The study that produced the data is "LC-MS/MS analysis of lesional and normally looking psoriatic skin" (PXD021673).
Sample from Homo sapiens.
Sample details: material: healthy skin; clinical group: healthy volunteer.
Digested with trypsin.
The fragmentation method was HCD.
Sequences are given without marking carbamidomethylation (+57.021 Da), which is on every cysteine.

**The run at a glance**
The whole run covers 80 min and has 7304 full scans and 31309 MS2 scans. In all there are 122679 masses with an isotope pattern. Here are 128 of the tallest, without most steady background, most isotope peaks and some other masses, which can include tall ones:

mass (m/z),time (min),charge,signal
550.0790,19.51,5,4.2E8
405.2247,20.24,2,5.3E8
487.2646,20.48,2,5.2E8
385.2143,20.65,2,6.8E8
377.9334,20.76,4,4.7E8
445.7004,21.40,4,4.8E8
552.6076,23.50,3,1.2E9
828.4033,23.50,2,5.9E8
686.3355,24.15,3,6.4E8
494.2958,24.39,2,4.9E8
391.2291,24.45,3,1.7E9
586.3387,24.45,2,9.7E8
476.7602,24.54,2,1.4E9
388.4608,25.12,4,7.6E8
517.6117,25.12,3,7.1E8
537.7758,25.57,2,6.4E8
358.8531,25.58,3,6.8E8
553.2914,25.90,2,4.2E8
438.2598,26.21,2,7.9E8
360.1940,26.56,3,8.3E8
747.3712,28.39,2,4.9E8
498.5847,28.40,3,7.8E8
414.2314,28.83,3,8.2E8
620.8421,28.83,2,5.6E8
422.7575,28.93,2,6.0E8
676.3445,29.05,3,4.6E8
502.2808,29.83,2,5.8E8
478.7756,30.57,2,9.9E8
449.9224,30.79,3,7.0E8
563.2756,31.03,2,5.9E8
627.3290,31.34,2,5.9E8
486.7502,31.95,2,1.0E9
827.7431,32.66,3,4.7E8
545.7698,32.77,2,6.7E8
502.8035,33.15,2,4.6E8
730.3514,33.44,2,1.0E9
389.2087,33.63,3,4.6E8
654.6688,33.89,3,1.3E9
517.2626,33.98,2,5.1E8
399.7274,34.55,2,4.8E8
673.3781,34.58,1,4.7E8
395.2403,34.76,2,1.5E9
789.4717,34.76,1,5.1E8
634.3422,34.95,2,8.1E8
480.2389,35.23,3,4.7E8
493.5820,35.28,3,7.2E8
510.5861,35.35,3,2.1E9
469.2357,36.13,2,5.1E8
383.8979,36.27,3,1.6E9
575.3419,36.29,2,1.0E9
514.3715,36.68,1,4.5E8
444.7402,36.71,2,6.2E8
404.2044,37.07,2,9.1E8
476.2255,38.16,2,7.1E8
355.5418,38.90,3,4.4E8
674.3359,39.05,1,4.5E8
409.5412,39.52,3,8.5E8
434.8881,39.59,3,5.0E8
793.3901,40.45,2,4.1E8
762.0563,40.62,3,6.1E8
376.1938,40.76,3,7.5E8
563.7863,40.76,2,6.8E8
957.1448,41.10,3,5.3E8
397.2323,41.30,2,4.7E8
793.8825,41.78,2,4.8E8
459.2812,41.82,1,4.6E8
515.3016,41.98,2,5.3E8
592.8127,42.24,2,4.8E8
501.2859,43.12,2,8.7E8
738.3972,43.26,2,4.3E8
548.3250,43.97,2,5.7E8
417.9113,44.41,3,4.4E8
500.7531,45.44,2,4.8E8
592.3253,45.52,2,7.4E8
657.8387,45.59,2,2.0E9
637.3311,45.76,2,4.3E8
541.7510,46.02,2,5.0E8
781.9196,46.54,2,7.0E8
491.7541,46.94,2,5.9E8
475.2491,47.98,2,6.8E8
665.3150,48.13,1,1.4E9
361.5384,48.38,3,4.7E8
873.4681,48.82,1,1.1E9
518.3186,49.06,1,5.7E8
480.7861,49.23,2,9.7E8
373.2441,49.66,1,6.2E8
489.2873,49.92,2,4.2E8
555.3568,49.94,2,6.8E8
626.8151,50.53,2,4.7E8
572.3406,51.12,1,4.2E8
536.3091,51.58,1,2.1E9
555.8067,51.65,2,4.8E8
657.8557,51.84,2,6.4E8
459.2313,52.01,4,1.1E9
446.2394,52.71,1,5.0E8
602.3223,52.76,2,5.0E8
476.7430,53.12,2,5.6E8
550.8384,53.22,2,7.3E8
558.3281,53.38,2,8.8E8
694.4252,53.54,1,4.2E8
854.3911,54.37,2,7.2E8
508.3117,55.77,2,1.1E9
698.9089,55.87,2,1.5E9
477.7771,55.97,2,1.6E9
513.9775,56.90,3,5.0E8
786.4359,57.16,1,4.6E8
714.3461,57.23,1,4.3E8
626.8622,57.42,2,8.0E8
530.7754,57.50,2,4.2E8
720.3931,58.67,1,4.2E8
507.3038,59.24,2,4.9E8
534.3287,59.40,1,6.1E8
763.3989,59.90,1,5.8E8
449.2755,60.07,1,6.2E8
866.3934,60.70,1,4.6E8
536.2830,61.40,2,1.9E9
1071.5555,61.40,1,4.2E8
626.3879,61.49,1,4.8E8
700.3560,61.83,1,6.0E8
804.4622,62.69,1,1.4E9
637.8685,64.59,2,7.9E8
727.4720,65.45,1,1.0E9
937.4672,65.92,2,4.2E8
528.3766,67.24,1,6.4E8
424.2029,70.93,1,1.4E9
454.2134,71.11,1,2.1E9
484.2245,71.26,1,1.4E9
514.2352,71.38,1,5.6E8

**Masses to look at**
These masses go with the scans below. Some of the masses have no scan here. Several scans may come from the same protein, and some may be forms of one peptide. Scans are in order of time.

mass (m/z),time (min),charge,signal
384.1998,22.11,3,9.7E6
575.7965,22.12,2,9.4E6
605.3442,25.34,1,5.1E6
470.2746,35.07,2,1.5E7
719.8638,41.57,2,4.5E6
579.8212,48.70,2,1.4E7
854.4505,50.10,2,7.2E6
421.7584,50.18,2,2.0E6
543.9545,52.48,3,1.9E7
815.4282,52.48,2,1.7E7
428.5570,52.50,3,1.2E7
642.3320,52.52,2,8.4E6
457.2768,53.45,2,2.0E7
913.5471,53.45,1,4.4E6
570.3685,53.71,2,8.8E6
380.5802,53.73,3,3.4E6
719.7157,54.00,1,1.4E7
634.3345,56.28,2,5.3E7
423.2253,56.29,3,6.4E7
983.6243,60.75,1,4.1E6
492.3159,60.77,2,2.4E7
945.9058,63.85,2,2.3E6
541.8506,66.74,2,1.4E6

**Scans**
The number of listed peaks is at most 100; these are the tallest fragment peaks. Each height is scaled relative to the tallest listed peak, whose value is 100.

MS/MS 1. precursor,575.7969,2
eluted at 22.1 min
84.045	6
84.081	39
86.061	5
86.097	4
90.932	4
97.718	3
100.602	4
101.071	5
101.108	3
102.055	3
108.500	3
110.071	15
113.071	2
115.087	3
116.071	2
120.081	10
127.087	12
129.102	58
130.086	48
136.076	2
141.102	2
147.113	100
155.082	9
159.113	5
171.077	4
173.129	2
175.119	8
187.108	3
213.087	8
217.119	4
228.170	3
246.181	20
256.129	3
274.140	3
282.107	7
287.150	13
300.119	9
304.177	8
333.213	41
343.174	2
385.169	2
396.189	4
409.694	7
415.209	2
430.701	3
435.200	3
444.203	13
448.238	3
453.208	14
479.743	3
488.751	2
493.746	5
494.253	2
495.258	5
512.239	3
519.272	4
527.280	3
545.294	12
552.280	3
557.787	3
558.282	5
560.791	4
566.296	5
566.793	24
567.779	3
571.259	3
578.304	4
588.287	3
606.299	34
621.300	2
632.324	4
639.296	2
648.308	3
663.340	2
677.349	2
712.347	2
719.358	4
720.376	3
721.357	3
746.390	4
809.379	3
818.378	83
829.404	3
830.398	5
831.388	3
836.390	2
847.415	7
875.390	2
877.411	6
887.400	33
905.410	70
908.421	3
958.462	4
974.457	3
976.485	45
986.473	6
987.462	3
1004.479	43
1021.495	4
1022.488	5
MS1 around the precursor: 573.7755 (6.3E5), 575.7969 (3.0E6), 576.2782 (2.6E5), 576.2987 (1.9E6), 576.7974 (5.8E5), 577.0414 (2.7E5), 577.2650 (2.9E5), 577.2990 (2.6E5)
Ranked matches:
1) FRQSSPDSVK - 0.99
From: Collagen alpha-3(VI) chain (COL6A3, P12111)
Peak annotations:
immonium Q-NH3: 84.05
immonium K-NH3: 84.08
immonium Q: 101.07
immonium K: 101.11
immonium F: 120.08
y1-H2O: 129.10
y1-NH3: 130.09
y1: 147.11
internal SV-CO: 159.11
internal SV: 187.11
internal PD: 213.09
y2-H2O: 228.17
y2: 246.18
internal SPD-H2O: 282.11
b2-NH3: 287.15
internal SPD: 300.12
b2: 304.18
y3: 333.21
b6-H2O(2+): 343.17
b7(2+): 409.69
b3-NH3: 415.21
b8-H2O(2+): 444.20
y4: 448.24
b8(2+): 453.21
b4: 519.27
y5-H2O: 527.28
y5: 545.29
prec-H2O(2+): 566.79
a5: 578.30
b5-H2O: 588.29
b5: 606.30
y6: 632.32
y7: 719.36
b7: 818.38
y8-H2O: 829.40
y8: 847.42
a8: 877.41
b8-H2O: 887.40
b8: 905.41
a9: 976.49
b9-H2O: 986.47
b9: 1004.48

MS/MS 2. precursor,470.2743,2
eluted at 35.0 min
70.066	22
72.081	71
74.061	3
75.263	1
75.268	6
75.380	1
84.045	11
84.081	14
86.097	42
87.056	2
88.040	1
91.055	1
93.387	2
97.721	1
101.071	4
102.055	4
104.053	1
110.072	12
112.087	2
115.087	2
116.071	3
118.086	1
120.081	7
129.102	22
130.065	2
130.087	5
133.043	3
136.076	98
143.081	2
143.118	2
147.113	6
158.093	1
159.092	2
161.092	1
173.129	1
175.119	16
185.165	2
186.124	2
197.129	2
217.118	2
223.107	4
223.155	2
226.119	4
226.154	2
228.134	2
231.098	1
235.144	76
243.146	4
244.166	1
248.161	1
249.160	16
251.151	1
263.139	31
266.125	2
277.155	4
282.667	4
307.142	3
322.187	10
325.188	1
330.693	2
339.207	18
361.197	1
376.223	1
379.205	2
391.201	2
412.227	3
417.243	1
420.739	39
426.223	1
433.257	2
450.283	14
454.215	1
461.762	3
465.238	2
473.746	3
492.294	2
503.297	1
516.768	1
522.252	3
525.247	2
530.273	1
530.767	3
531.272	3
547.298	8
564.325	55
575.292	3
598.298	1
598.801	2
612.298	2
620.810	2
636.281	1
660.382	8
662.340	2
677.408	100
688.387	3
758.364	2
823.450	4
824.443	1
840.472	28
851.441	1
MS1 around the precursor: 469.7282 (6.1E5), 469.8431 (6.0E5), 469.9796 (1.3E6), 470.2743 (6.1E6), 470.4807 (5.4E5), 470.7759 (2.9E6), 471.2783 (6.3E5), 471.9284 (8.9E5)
Ranked matches:
1) VYLNKFR - 0.99
From: Collagen alpha-3(VI) chain (COL6A3, P12111)
Peak annotations:
immonium V: 72.08
immonium K-NH3: 84.08
immonium L/I: 86.10
immonium N: 87.06
immonium R-NH3: 112.09
immonium F: 120.08
immonium Y: 136.08
y1-NH3: 158.09
y1: 175.12
internal LN: 228.13
a2: 235.14
internal NK: 243.15
internal YL-CO: 249.16
b2: 263.14
internal YL: 277.16
y4(2+): 282.67
y2: 322.19
y5-NH3(2+): 330.69
y5(2+): 339.21
b3: 376.22
y6-NH3(2+): 412.23
y6(2+): 420.74
y3-NH3: 433.26
y3: 450.28
prec-NH3(2+): 461.76
internal LNKF: 503.30
y4-NH3: 547.30
y4: 564.33
y5-NH3: 660.38
y5: 677.41
y6-NH3: 823.45
y6: 840.47

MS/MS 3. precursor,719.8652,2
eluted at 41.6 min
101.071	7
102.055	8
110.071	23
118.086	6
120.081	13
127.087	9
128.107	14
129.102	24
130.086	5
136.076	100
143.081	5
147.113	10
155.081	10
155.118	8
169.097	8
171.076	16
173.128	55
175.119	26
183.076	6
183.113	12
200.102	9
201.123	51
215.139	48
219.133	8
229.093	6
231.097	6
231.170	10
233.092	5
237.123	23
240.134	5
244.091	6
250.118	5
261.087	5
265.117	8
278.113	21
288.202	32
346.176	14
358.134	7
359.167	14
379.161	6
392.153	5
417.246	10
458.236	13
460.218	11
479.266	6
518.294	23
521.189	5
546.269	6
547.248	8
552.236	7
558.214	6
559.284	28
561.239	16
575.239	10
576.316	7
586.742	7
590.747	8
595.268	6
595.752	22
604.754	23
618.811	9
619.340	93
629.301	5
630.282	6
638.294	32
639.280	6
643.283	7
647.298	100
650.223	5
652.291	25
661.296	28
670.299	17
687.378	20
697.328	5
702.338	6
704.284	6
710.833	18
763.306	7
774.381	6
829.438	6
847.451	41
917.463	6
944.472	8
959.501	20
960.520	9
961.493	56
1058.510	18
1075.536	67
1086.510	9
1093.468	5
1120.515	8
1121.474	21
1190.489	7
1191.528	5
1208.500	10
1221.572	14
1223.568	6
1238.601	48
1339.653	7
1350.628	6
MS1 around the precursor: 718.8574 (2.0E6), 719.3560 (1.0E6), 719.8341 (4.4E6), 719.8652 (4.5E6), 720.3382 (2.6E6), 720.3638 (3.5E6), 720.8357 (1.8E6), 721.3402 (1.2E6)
Ranked matches:
1) VTYNNEVTTEIR - 0.99
From: Collagen alpha-3(VI) chain (COL6A3, P12111)
Peak annotations:
immonium E: 102.06
immonium Y: 136.08
a2: 173.13
y1: 175.12
b2-H2O: 183.11
b2: 201.12
internal NN: 229.09
internal TE: 231.10
internal TY-CO: 237.12
internal NE: 244.09
internal YN-CO: 250.12
internal TY: 265.12
internal YN: 278.11
y2: 288.20
b3-H2O: 346.18
internal NNE: 358.13
internal TYN: 379.16
internal YNN: 392.15
y3: 417.25
b4-H2O: 460.22
y4: 518.29
b5-NH3: 575.24
y5: 619.34
b6-NH3: 704.28
y7-H2O: 829.44
y7: 847.45
y8-NH3: 944.47
y8: 961.49
y9-NH3: 1058.51
y9: 1075.54
y10-NH3: 1221.57
y10: 1238.60
y11: 1339.65

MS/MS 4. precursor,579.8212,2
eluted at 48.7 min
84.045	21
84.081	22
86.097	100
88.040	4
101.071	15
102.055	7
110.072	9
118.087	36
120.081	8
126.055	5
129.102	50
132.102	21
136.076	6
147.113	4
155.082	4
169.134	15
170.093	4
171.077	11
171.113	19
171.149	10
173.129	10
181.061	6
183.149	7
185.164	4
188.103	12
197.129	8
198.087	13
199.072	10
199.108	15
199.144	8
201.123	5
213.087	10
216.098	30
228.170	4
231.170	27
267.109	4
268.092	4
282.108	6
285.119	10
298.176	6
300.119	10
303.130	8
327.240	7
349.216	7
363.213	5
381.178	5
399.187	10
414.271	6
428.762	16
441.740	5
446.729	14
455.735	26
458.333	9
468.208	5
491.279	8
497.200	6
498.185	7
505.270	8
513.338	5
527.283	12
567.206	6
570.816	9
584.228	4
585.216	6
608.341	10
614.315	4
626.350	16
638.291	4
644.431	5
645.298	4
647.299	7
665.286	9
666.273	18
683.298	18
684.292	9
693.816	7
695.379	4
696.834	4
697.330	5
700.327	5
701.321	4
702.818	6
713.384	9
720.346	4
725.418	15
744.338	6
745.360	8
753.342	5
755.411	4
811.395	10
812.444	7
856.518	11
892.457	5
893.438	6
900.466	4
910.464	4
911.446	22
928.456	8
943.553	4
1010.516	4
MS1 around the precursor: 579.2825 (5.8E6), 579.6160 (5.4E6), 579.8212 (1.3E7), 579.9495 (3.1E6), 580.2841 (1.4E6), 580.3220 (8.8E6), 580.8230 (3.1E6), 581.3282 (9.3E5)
Ranked matches:
1) QSSPDSVKVVI - 0.99
From: Collagen alpha-3(VI) chain (COL6A3, P12111)
Peak annotations:
immonium Q-NH3: 84.05
immonium K-NH3: 84.08
immonium L/I: 86.10
immonium D: 88.04
a1: 101.07
y1: 132.10
internal VV-CO: 171.15
a2: 188.10
b2-H2O: 198.09
b2-NH3: 199.07
internal VV: 199.14
internal PD: 213.09
b2: 216.10
internal VK: 228.17
y2: 231.17
internal SPD-H2O: 282.11
b3-H2O: 285.12
internal SPD: 300.12
b3: 303.13
internal VKV: 327.24
internal PDSV: 399.19
internal SVKV: 414.27
y8(2+): 428.76
b9-H2O(2+): 455.74
y4: 458.33
b5-H2O: 497.20
b5-NH3: 498.19
b10-H2O(2+): 505.27
internal PDSVK: 527.28
prec-H2O(2+): 570.82
b6-H2O: 584.23
b6-NH3: 585.22
internal PDSVKV: 626.35
y6: 644.43
b7-H2O: 683.30
b7-NH3: 684.29
b7: 701.32
b8-H2O: 811.40
y8: 856.52
b9-H2O: 910.46
b9-NH3: 911.45
y9: 943.55
b10-NH3: 1010.52

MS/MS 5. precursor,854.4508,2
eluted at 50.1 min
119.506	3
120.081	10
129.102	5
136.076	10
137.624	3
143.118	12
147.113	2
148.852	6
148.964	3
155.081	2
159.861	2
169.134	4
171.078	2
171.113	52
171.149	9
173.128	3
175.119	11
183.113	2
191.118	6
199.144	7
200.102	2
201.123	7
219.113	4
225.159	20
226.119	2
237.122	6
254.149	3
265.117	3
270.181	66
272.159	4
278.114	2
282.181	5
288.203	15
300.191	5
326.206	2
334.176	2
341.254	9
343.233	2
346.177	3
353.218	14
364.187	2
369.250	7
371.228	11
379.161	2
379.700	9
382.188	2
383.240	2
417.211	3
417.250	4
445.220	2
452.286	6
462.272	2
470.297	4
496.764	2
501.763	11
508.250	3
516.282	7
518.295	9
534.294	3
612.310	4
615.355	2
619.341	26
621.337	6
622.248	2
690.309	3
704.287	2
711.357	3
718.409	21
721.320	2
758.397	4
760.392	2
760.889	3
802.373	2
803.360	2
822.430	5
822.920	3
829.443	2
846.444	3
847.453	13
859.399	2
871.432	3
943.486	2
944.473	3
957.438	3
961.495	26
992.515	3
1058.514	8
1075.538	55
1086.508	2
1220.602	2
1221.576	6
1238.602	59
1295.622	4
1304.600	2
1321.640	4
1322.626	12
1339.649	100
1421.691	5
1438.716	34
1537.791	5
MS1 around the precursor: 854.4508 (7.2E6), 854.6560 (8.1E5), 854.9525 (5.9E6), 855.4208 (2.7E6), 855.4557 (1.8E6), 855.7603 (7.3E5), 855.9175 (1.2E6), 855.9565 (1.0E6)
Compared with scan 3, this peptide measures about 269.17 Da heavier. Recurring here: scan 3's y3, y4, y5, y7, y8, y9, y10 and y11. Moved by the same mass: scan 3's b2 to 470.30 (b5 here).
Ranked matches:
1) VAVVTYNNEVTTEIR - 0.99
From: Collagen alpha-3(VI) chain (COL6A3, P12111)
Peak annotations:
immonium Y: 136.08
a2: 143.12
b2: 171.11
internal VV-CO: 171.15
internal VT-CO: 173.13
y1: 175.12
internal VT-H2O: 183.11
internal VV: 199.14
internal VT: 201.12
internal TY-CO: 237.12
internal TY: 265.12
b3: 270.18
internal YN: 278.11
internal VVT-H2O: 282.18
y2: 288.20
internal VVT: 300.19
a4: 341.25
internal VTY-H2O: 346.18
internal VTY: 364.19
b4: 369.25
internal AVVT: 371.23
internal TYN: 379.16
y3: 417.25
b5-H2O: 452.29
b5: 470.30
y4: 518.30
b6-H2O: 615.36
y5: 619.34
y6: 718.41
y13-H2O(2+): 760.39
y13-NH3(2+): 760.89
y7-H2O: 829.44
y7: 847.45
y8-H2O: 943.49
y8-NH3: 944.47
y8: 961.50
y9-NH3: 1058.51
y9: 1075.54
y10-NH3: 1221.58
y10: 1238.60
y11-H2O: 1321.64
y11-NH3: 1322.63
y11: 1339.65
y12-NH3: 1421.69
y12: 1438.72
y13: 1537.79

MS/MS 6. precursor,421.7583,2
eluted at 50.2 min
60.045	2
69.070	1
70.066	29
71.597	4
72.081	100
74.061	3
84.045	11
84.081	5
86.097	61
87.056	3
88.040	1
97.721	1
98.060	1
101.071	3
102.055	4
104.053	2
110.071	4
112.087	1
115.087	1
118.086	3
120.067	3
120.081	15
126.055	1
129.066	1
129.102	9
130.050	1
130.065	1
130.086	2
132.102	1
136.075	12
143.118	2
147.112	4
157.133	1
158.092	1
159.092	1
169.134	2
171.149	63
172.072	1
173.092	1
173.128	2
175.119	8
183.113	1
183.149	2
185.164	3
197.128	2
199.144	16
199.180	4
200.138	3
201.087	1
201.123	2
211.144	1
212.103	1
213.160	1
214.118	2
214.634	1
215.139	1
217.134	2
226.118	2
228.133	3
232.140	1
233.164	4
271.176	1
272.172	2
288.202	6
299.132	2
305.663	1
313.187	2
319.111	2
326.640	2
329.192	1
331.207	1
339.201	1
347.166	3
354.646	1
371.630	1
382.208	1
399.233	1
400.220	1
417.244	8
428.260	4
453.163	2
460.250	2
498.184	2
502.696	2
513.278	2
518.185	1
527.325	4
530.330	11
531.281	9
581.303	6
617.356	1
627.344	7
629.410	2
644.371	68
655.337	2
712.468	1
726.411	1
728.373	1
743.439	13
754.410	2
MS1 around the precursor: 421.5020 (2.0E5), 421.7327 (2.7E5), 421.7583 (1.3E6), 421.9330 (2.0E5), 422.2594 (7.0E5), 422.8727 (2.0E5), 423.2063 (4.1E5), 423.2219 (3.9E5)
Ranked matches:
1) VVNLERL - 0.99
From: Collagen alpha-3(VI) chain (COL6A3, P12111)
Peak annotations:
immonium V: 72.08
immonium E-H2O: 84.05
immonium L/I: 86.10
immonium N: 87.06
immonium E: 102.06
immonium R-NH3: 112.09
y1: 132.10
a2: 171.15
b2: 199.14
internal NL-CO: 200.14
internal VN: 214.12
internal NL: 228.13
y2-NH3: 271.18
y2: 288.20
b3: 313.19
y3-H2O: 399.23
y3-NH3: 400.22
y3: 417.24
internal NLER: 513.28
y4: 530.33
y5-NH3: 627.34
y5: 644.37
y6-NH3: 726.41
y6: 743.44

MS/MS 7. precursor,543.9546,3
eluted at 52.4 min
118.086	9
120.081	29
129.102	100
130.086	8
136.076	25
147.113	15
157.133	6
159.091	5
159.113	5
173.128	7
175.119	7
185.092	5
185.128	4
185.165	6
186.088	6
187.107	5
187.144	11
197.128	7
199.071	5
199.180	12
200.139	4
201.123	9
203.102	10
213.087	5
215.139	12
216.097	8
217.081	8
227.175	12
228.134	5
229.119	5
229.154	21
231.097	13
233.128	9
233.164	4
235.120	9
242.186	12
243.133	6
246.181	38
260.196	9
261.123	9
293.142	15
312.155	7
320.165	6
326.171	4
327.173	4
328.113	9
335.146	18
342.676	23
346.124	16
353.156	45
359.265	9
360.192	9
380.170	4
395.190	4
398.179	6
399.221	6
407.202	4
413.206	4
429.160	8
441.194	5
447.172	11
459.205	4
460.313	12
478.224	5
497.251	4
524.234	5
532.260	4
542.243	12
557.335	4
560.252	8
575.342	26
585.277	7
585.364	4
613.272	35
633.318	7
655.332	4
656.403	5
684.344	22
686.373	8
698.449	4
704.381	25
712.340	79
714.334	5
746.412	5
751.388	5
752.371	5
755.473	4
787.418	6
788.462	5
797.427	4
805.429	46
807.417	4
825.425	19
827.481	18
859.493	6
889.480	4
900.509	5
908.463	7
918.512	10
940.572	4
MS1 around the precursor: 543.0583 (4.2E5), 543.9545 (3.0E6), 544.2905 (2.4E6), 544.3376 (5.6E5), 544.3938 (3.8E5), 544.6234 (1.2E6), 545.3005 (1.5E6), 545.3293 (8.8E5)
Ranked matches:
1) SQHPYVLTEDTLKV - 0.99
From: Collagen alpha-3(VI) chain (COL6A3, P12111)
Peak annotations:
y1: 118.09
immonium Y: 136.08
internal LT-CO: 187.14
internal LT-H2O: 197.13
b2-NH3: 199.07
internal TE-CO: 203.10
internal TE-H2O: 213.09
internal LT: 215.14
b2: 216.10
internal DT: 217.08
y2-NH3: 229.15
internal TE: 231.10
internal PY-CO: 233.13
internal HP: 235.12
internal LK: 242.19
y2: 246.18
internal PY: 261.12
internal TED-H2O: 328.11
b3-H2O: 335.15
internal TED: 346.12
b3: 353.16
y3: 359.27
internal PYV: 360.19
internal HPY: 398.18
internal TEDT: 447.17
internal LTED: 459.21
y4: 460.31
internal HPYV: 497.25
y5: 575.34
a5: 585.28
b5: 613.27
a6: 684.34
y6-H2O: 686.37
y6: 704.38
b6: 712.34
y7-H2O: 787.42
a7: 797.43
y7: 805.43
b7-H2O: 807.42
b7: 825.43
y8-H2O: 900.51
b8-H2O: 908.46
y8: 918.51

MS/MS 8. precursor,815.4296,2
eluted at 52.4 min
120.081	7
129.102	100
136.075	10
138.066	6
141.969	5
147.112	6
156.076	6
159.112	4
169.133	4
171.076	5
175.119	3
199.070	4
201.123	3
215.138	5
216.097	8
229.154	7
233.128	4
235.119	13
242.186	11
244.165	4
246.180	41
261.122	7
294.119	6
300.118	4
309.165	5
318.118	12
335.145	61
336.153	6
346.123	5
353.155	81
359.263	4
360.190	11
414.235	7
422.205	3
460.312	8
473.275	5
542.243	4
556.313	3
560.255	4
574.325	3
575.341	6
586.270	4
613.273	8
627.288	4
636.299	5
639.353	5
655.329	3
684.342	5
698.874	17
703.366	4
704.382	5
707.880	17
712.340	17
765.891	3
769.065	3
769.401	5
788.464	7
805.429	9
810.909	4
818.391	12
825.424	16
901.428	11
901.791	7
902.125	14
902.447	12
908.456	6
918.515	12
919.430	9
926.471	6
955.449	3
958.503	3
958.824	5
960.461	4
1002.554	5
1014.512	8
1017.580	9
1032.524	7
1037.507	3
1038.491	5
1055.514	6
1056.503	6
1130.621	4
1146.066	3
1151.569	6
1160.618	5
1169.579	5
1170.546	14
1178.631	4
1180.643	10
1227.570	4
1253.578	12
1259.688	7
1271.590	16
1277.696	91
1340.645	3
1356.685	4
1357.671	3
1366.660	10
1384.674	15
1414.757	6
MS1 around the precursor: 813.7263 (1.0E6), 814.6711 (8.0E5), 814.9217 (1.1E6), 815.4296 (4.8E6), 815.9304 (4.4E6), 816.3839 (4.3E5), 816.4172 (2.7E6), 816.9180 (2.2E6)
Same neutral mass as scan 7, in a different charge state and at about the same time. Recurring here: scan 7's b7, y2, y3, y4, y5, y6, y7 and y8.
Ranked matches:
1) SQHPYVLTEDTLKV - 0.99
From: Collagen alpha-3(VI) chain (COL6A3, P12111)
Peak annotations:
immonium Y: 136.08
b2-NH3: 199.07
internal LT: 215.14
b2: 216.10
y2-NH3: 229.15
internal PY-CO: 233.13
internal HP: 235.12
internal LK: 242.19
y2: 246.18
internal PY: 261.12
b3-H2O: 335.15
internal TED: 346.12
b3: 353.16
y3: 359.26
internal PYV: 360.19
y4: 460.31
internal PYVL: 473.28
internal PYVLT: 574.33
y5: 575.34
b5: 613.27
b11-H2O(2+): 627.29
b11(2+): 636.30
y11(2+): 639.35
a6: 684.34
y12-H2O(2+): 698.87
internal PYVLTE: 703.37
y6: 704.38
y12(2+): 707.88
b6: 712.34
y7: 805.43
b7: 825.42
b8-H2O: 908.46
y8: 918.52
b8: 926.47
y9: 1017.58
b9-H2O: 1037.51
b9-NH3: 1038.49
b9: 1055.51
b10: 1170.55
y10: 1180.64
b11-H2O: 1253.58
y11-H2O: 1259.69
b11: 1271.59
y11: 1277.70
a12: 1356.69
b12-H2O: 1366.66
b12: 1384.67
y12: 1414.76

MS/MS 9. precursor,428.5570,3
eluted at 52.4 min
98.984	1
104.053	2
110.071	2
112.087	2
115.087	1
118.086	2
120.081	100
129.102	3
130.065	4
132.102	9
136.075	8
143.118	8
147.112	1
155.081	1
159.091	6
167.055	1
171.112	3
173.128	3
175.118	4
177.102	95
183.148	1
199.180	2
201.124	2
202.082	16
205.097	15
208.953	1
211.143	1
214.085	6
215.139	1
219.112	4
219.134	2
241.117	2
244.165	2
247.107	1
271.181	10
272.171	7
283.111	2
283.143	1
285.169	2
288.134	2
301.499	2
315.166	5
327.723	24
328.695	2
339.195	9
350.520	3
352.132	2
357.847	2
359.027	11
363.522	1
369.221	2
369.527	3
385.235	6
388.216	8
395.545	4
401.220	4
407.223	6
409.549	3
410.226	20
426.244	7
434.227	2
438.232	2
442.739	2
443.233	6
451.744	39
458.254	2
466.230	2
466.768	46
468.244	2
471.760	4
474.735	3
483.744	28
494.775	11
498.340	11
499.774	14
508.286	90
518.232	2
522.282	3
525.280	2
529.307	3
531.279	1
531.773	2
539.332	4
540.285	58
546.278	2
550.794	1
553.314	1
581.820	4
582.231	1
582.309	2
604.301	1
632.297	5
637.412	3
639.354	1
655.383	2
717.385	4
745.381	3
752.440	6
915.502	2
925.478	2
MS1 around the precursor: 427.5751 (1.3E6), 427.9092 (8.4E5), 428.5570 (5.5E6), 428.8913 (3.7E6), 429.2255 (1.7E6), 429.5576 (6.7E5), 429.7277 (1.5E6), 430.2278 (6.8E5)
Ranked matches:
1) GFM(+15.99)YDRPLRL - 0.99
From: Collagen alpha-3(VI) chain (COL6A3, P12111)
Peak annotations:
immonium M: 104.05
immonium R-NH3: 112.09
immonium F: 120.08
y1: 132.10
immonium Y: 136.08
a2: 177.10
internal PL-CO: 183.15
b2: 205.10
internal PL: 211.14
b3-CH4SO: 288.13
y5(2+): 327.72
b3: 352.13
y6(2+): 385.24
prec-CH4SO(3+): 407.22
y9(3+): 409.55
y7-NH3(2+): 458.25
y7(2+): 466.77
y4: 498.34
y8-CH4SO(2+): 508.29
y8-H2O(2+): 531.28
y8-NH3(2+): 531.77
y8(2+): 540.29
internal M(+15.99)YDR: 582.23
y5-NH3: 637.41
y6-NH3: 752.44
y7-NH3: 915.50

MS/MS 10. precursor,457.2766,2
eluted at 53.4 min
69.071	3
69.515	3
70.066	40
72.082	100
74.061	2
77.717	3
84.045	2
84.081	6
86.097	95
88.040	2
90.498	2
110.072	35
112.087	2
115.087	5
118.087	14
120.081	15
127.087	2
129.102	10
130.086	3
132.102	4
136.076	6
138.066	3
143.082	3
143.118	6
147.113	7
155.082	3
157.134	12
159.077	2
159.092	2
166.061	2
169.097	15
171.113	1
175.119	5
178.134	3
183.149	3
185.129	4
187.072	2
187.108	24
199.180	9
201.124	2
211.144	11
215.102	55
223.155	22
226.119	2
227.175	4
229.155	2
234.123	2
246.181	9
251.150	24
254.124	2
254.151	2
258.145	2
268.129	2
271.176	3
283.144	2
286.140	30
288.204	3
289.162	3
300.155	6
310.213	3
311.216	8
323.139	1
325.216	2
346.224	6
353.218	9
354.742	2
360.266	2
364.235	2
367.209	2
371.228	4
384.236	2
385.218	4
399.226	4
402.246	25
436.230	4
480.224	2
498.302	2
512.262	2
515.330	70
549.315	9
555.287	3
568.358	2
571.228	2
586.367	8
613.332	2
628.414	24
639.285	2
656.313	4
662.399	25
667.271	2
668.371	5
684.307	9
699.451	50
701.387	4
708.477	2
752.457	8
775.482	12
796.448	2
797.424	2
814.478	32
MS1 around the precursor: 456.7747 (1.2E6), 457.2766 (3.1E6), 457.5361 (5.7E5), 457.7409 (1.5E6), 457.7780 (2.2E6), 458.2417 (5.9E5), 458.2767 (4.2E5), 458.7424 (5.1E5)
Ranked matches:
1) VDAILNRI - 0.99
From: Collagen alpha-3(VI) chain (COL6A3, P12111)
Peak annotations:
immonium V: 72.08
immonium L/I: 86.10
immonium D: 88.04
immonium R-NH3: 112.09
y1: 132.10
internal AI-CO: 157.13
internal DA-CO: 159.08
internal AI: 185.13
internal DA: 187.07
a2: 187.11
internal IL-CO: 199.18
b2: 215.10
internal IL: 227.18
a3: 258.15
b3-H2O: 268.13
y2-NH3: 271.18
b3: 286.14
y2: 288.20
internal DAI: 300.16
a4: 371.23
y3-H2O: 384.24
y3-NH3: 385.22
b4: 399.23
y3: 402.25
y4-NH3: 498.30
y4: 515.33
y5: 628.41
y6: 699.45
y7: 814.48

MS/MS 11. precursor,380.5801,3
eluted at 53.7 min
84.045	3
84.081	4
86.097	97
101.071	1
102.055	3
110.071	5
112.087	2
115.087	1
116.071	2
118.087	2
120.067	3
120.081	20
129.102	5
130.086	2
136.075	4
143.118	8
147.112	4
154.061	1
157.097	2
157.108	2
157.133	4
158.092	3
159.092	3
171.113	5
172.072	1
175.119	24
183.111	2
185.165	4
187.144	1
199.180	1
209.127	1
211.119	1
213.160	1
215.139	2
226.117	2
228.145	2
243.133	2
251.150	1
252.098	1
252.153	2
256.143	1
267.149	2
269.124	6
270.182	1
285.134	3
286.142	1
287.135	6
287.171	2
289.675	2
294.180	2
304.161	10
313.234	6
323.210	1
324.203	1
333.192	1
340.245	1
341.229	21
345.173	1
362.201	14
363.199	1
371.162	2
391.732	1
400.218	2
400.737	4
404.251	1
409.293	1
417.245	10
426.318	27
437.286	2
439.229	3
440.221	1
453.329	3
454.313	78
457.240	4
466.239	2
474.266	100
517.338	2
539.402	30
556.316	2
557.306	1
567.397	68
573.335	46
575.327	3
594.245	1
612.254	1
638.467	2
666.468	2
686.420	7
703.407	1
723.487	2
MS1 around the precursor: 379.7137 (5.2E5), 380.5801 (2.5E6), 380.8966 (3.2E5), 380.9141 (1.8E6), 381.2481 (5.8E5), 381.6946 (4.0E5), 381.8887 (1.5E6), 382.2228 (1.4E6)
Ranked matches:
1) RALILVGLER - 0.99
From: Collagen alpha-3(VI) chain (COL6A3, P12111)
Peak annotations:
immonium E-H2O: 84.05
immonium L/I: 86.10
immonium E: 102.06
immonium R-NH3: 112.09
internal VG-CO: 129.10
internal GL-CO: 143.12
internal VG: 157.10
y1-H2O: 157.11
y1-NH3: 158.09
internal GL: 171.11
y1: 175.12
internal LV-CO: 185.17
y3(2+): 209.13
b2-NH3: 211.12
internal LV: 213.16
internal LE-CO: 215.14
b2: 228.15
internal LE: 243.13
internal LVG: 270.18
y2-NH3: 287.14
y5(2+): 287.17
y2: 304.16
a3: 313.23
b3-NH3: 324.20
b3: 341.23
y3-NH3: 400.22
y3: 417.25
a4: 426.32
b4-NH3: 437.29
b4: 454.31
y4-NH3: 457.24
y4: 474.27
a5: 539.40
b5: 567.40
y5: 573.34
a6: 638.47
b6: 666.47
y6: 686.42
b7: 723.49

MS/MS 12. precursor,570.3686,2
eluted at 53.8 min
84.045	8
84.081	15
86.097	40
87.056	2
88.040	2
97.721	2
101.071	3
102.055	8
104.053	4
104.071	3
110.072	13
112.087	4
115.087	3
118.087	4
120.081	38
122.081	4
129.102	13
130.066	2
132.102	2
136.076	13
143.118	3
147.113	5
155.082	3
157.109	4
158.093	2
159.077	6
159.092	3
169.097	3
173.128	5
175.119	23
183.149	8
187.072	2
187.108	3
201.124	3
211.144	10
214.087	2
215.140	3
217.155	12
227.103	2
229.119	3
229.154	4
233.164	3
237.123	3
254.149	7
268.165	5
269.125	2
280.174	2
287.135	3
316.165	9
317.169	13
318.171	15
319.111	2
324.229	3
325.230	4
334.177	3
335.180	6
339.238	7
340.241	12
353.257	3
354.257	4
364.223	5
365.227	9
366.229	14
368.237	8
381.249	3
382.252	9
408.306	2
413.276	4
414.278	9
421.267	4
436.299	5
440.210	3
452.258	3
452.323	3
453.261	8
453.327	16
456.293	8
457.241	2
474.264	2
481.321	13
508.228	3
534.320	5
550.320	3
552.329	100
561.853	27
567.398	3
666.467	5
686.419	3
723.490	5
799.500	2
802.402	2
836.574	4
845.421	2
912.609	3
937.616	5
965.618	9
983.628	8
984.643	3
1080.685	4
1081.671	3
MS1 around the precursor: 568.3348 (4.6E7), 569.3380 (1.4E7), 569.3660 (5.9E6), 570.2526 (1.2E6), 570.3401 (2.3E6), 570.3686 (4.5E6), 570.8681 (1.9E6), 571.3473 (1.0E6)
Same neutral mass as scan 11, in a different charge state and at about the same time. Shared peaks include that scan's b5, b6, b7, y1, y4 and y6.
Ranked matches:
1) RALILVGLER - 0.95
From: Collagen alpha-3(VI) chain (COL6A3, P12111)
Peak annotations:
immonium E-H2O: 84.05
immonium L/I: 86.10
immonium E: 102.06
immonium R-NH3: 112.09
y1-H2O: 157.11
y1-NH3: 158.09
y1: 175.12
y2-NH3: 287.14
b4-H2O: 436.30
y4-NH3: 457.24
y4: 474.26
prec-NH3(2+): 561.85
b5: 567.40
b6: 666.47
y6: 686.42
b7: 723.49
y7: 799.50
b8: 836.57
a9: 937.62
b9: 965.62
y9: 983.63

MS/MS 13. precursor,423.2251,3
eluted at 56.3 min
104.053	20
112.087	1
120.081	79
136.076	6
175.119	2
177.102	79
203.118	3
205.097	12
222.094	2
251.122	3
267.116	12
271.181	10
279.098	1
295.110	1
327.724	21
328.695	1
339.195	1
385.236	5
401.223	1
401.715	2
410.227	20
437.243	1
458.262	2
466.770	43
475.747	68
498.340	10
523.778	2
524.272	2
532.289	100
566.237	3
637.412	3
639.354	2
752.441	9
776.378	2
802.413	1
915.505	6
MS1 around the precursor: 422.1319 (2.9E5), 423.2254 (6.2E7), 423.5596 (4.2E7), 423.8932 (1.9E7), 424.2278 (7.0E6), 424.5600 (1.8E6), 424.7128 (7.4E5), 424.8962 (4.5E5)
Relative to scan 9, this peptide measures about 16.00 Da lighter. Shared peaks include that scan's b2, y4, y5(2+), y6(2+) and y7(2+). Moved by the same mass, divided by the ion's charge: scan 9's y8(2+) to 532.29.
Ranked matches:
1) GFMYDRPLRL - 0.99
From: Collagen alpha-3(VI) chain (COL6A3, P12111)
Peak annotations:
immonium M: 104.05
immonium R-NH3: 112.09
immonium F: 120.08
immonium Y: 136.08
a2: 177.10
b2: 205.10
internal MY-CO: 267.12
internal YD: 279.10
internal MY: 295.11
y5(2+): 327.72
y6(2+): 385.24
y7(2+): 466.77
y4: 498.34
y8-NH3(2+): 523.78
y8(2+): 532.29
internal MYDR: 566.24
y5-NH3: 637.41
y6-NH3: 752.44
y7-NH3: 915.51

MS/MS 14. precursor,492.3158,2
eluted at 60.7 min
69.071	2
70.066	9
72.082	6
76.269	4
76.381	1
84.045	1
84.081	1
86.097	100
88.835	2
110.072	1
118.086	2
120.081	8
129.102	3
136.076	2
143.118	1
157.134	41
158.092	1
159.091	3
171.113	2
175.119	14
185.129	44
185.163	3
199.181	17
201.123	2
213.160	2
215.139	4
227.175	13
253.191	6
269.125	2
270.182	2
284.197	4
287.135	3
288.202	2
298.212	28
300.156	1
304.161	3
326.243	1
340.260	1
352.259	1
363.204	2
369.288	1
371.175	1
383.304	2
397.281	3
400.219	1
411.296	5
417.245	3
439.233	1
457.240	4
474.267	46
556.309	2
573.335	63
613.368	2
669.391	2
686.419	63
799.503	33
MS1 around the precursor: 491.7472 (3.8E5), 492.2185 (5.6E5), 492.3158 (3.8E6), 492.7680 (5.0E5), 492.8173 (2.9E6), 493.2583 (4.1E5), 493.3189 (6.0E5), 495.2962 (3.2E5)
Relative to scan 11, the neutral mass is about 156.10 Da lighter. Recurring here: scan 11's y1, y2, y3, y4, y5 and y6. Shifted by that mass: that scan's b3 to 185.13 (b2 here), b4 to 298.21 (b3 here), b5 to 411.30 (b4 here).
Ranked matches:
1) ALILVGLER - 0.99
From: Collagen alpha-3(VI) chain (COL6A3, P12111)
Peak annotations:
immonium V: 72.08
immonium E-H2O: 84.05
immonium L/I: 86.10
internal GL-CO: 143.12
a2: 157.13
y1-NH3: 158.09
internal GL: 171.11
y1: 175.12
b2: 185.13
internal LV-CO: 185.16
internal LI-CO: 199.18
internal LV: 213.16
internal LI: 227.18
internal LVG: 270.18
y2-NH3: 287.14
b3: 298.21
internal GLE: 300.16
y2: 304.16
internal ILV: 326.24
internal LIL: 340.26
a4: 383.30
y3-NH3: 400.22
b4: 411.30
y3: 417.25
y4-NH3: 457.24
y4: 474.27
y5-NH3: 556.31
y5: 573.34
y6-NH3: 669.39
y6: 686.42
y7: 799.50

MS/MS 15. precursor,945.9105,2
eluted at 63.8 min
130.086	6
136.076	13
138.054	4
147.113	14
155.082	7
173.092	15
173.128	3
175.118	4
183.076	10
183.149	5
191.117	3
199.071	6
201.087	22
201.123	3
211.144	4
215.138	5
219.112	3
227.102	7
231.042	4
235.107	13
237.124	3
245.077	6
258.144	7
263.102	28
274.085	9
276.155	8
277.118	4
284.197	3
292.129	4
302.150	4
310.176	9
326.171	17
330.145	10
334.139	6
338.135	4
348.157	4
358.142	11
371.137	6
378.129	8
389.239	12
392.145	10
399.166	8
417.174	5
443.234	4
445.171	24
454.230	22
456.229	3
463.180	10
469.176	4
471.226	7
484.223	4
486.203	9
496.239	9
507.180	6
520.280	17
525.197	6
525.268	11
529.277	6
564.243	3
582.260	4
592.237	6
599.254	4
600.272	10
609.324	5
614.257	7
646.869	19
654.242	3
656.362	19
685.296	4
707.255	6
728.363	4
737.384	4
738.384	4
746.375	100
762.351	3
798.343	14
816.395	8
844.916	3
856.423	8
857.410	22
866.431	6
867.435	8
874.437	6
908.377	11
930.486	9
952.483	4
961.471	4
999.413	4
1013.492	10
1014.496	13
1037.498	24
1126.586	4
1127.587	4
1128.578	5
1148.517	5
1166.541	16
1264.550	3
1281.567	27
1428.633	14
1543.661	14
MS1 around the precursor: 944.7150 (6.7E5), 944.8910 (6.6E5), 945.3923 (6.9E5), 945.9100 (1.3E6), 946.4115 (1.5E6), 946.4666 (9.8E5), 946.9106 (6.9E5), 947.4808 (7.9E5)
Ranked matches:
1) EAFDFDEYQPEMLEK - 0.99
From: Collagen alpha-3(VI) chain (COL6A3, P12111)
Peak annotations:
y1-NH3: 130.09
immonium Y: 136.08
y1: 147.11
a2: 173.09
b2-H2O: 183.08
internal AF-CO: 191.12
b2: 201.09
internal AF: 219.11
internal PE: 227.10
internal FD-CO: 235.11
internal DE: 245.08
y2-H2O: 258.14
internal FD: 263.10
y2: 276.16
internal YQ: 292.13
b3-H2O: 330.15
internal AFD: 334.14
b3: 348.16
internal PEM: 358.14
internal DFD: 378.13
y3: 389.24
internal FDE: 392.15
b4-H2O: 445.17
b4: 463.18
internal PEML: 471.23
internal QPEM: 486.20
y4: 520.28
internal FDFD: 525.20
b5-H2O: 592.24
internal PEMLE: 600.27
y6-H2O: 728.36
y6: 746.38
y7-H2O: 856.42
y7-NH3: 857.41
y7: 874.44
y8: 1037.50
y9: 1166.54
y10-NH3: 1264.55
y10: 1281.57
y11: 1428.63
y12: 1543.66

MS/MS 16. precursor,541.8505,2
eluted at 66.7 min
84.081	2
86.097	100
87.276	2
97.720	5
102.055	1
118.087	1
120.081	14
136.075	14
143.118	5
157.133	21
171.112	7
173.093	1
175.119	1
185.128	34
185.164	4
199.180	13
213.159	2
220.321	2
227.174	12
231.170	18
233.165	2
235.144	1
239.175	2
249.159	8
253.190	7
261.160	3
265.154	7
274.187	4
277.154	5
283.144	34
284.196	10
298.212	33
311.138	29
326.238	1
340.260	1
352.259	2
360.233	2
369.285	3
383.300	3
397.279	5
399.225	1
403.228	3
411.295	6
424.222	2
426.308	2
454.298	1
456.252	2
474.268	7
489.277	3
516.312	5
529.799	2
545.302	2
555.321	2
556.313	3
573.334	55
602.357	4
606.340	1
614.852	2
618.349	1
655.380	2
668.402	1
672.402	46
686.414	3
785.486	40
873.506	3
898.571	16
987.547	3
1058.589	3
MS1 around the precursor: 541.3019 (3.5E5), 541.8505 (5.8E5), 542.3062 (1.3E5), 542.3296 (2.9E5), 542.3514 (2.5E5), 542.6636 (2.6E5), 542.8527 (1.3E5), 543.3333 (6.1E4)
Compared with scan 14, the neutral mass is about 99.07 Da heavier. The peaks in common include that scan's b2, b3 and b4. Shifted by that mass: that scan's y1 to 274.19 (y2 here), y2 to 403.23 (y3 here), y3 to 516.31 (y4 here), y4 to 573.33 (y5 here), y5 to 672.40 (y6 here).
Ranked matches:
1) ALILVGLERV - 0.99
From: Collagen alpha-3(VI) chain (COL6A3, P12111)
Peak annotations:
immonium L/I: 86.10
immonium E: 102.06
y1: 118.09
internal GL-CO: 143.12
a2: 157.13
internal GL: 171.11
b2: 185.13
internal LV-CO: 185.16
internal LI-CO: 199.18
internal LV: 213.16
internal LI: 227.17
y2: 274.19
b3: 298.21
internal LIL: 340.26
a4: 383.30
internal VGLE: 399.23
y3: 403.23
b4: 411.30
y4: 516.31
y5-H2O: 555.32
y5-NH3: 556.31
y5: 573.33
y6-NH3: 655.38
y6: 672.40
y7: 785.49
y8: 898.57

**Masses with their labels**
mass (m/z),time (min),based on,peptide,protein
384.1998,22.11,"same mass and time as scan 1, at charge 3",FRQSSPDSVK,COL6A3
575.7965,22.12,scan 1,FRQSSPDSVK,COL6A3
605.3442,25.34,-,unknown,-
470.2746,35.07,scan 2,VYLNKFR,COL6A3
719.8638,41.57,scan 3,VTYNNEVTTEIR,COL6A3
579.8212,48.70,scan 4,QSSPDSVKVVI,COL6A3
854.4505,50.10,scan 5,VAVVTYNNEVTTEIR,COL6A3
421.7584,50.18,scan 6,VVNLERL,COL6A3
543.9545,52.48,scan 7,SQHPYVLTEDTLKV,COL6A3
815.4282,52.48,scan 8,SQHPYVLTEDTLKV,COL6A3
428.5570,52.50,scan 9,GFM(+15.99)YDRPLRL,COL6A3
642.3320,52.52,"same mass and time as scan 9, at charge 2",GFM(+15.99)YDRPLRL,COL6A3
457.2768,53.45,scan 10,VDAILNRI,COL6A3
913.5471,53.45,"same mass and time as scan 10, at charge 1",VDAILNRI,COL6A3
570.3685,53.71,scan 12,RALILVGLER,COL6A3
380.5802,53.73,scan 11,RALILVGLER,COL6A3
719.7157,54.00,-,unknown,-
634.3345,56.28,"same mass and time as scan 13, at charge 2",GFMYDRPLRL,COL6A3
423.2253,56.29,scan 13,GFMYDRPLRL,COL6A3
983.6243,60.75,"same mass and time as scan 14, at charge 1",ALILVGLER,COL6A3
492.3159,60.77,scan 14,ALILVGLER,COL6A3
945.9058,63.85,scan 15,EAFDFDEYQPEMLEK,COL6A3
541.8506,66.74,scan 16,ALILVGLERV,COL6A3

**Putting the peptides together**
- Scans 1, 2, 3, 4, 5, 6, 7, 8, 9, 10, 11, 12, 13, 14, 15 and 16: 13 peptides of Collagen alpha-3(VI) chain (COL6A3, P12111). These scans cover residues 1862-1869, 1899-1913, 1919-1949, 1975-1991, 1999-2008 and 2445-2459 of its 3177 residues.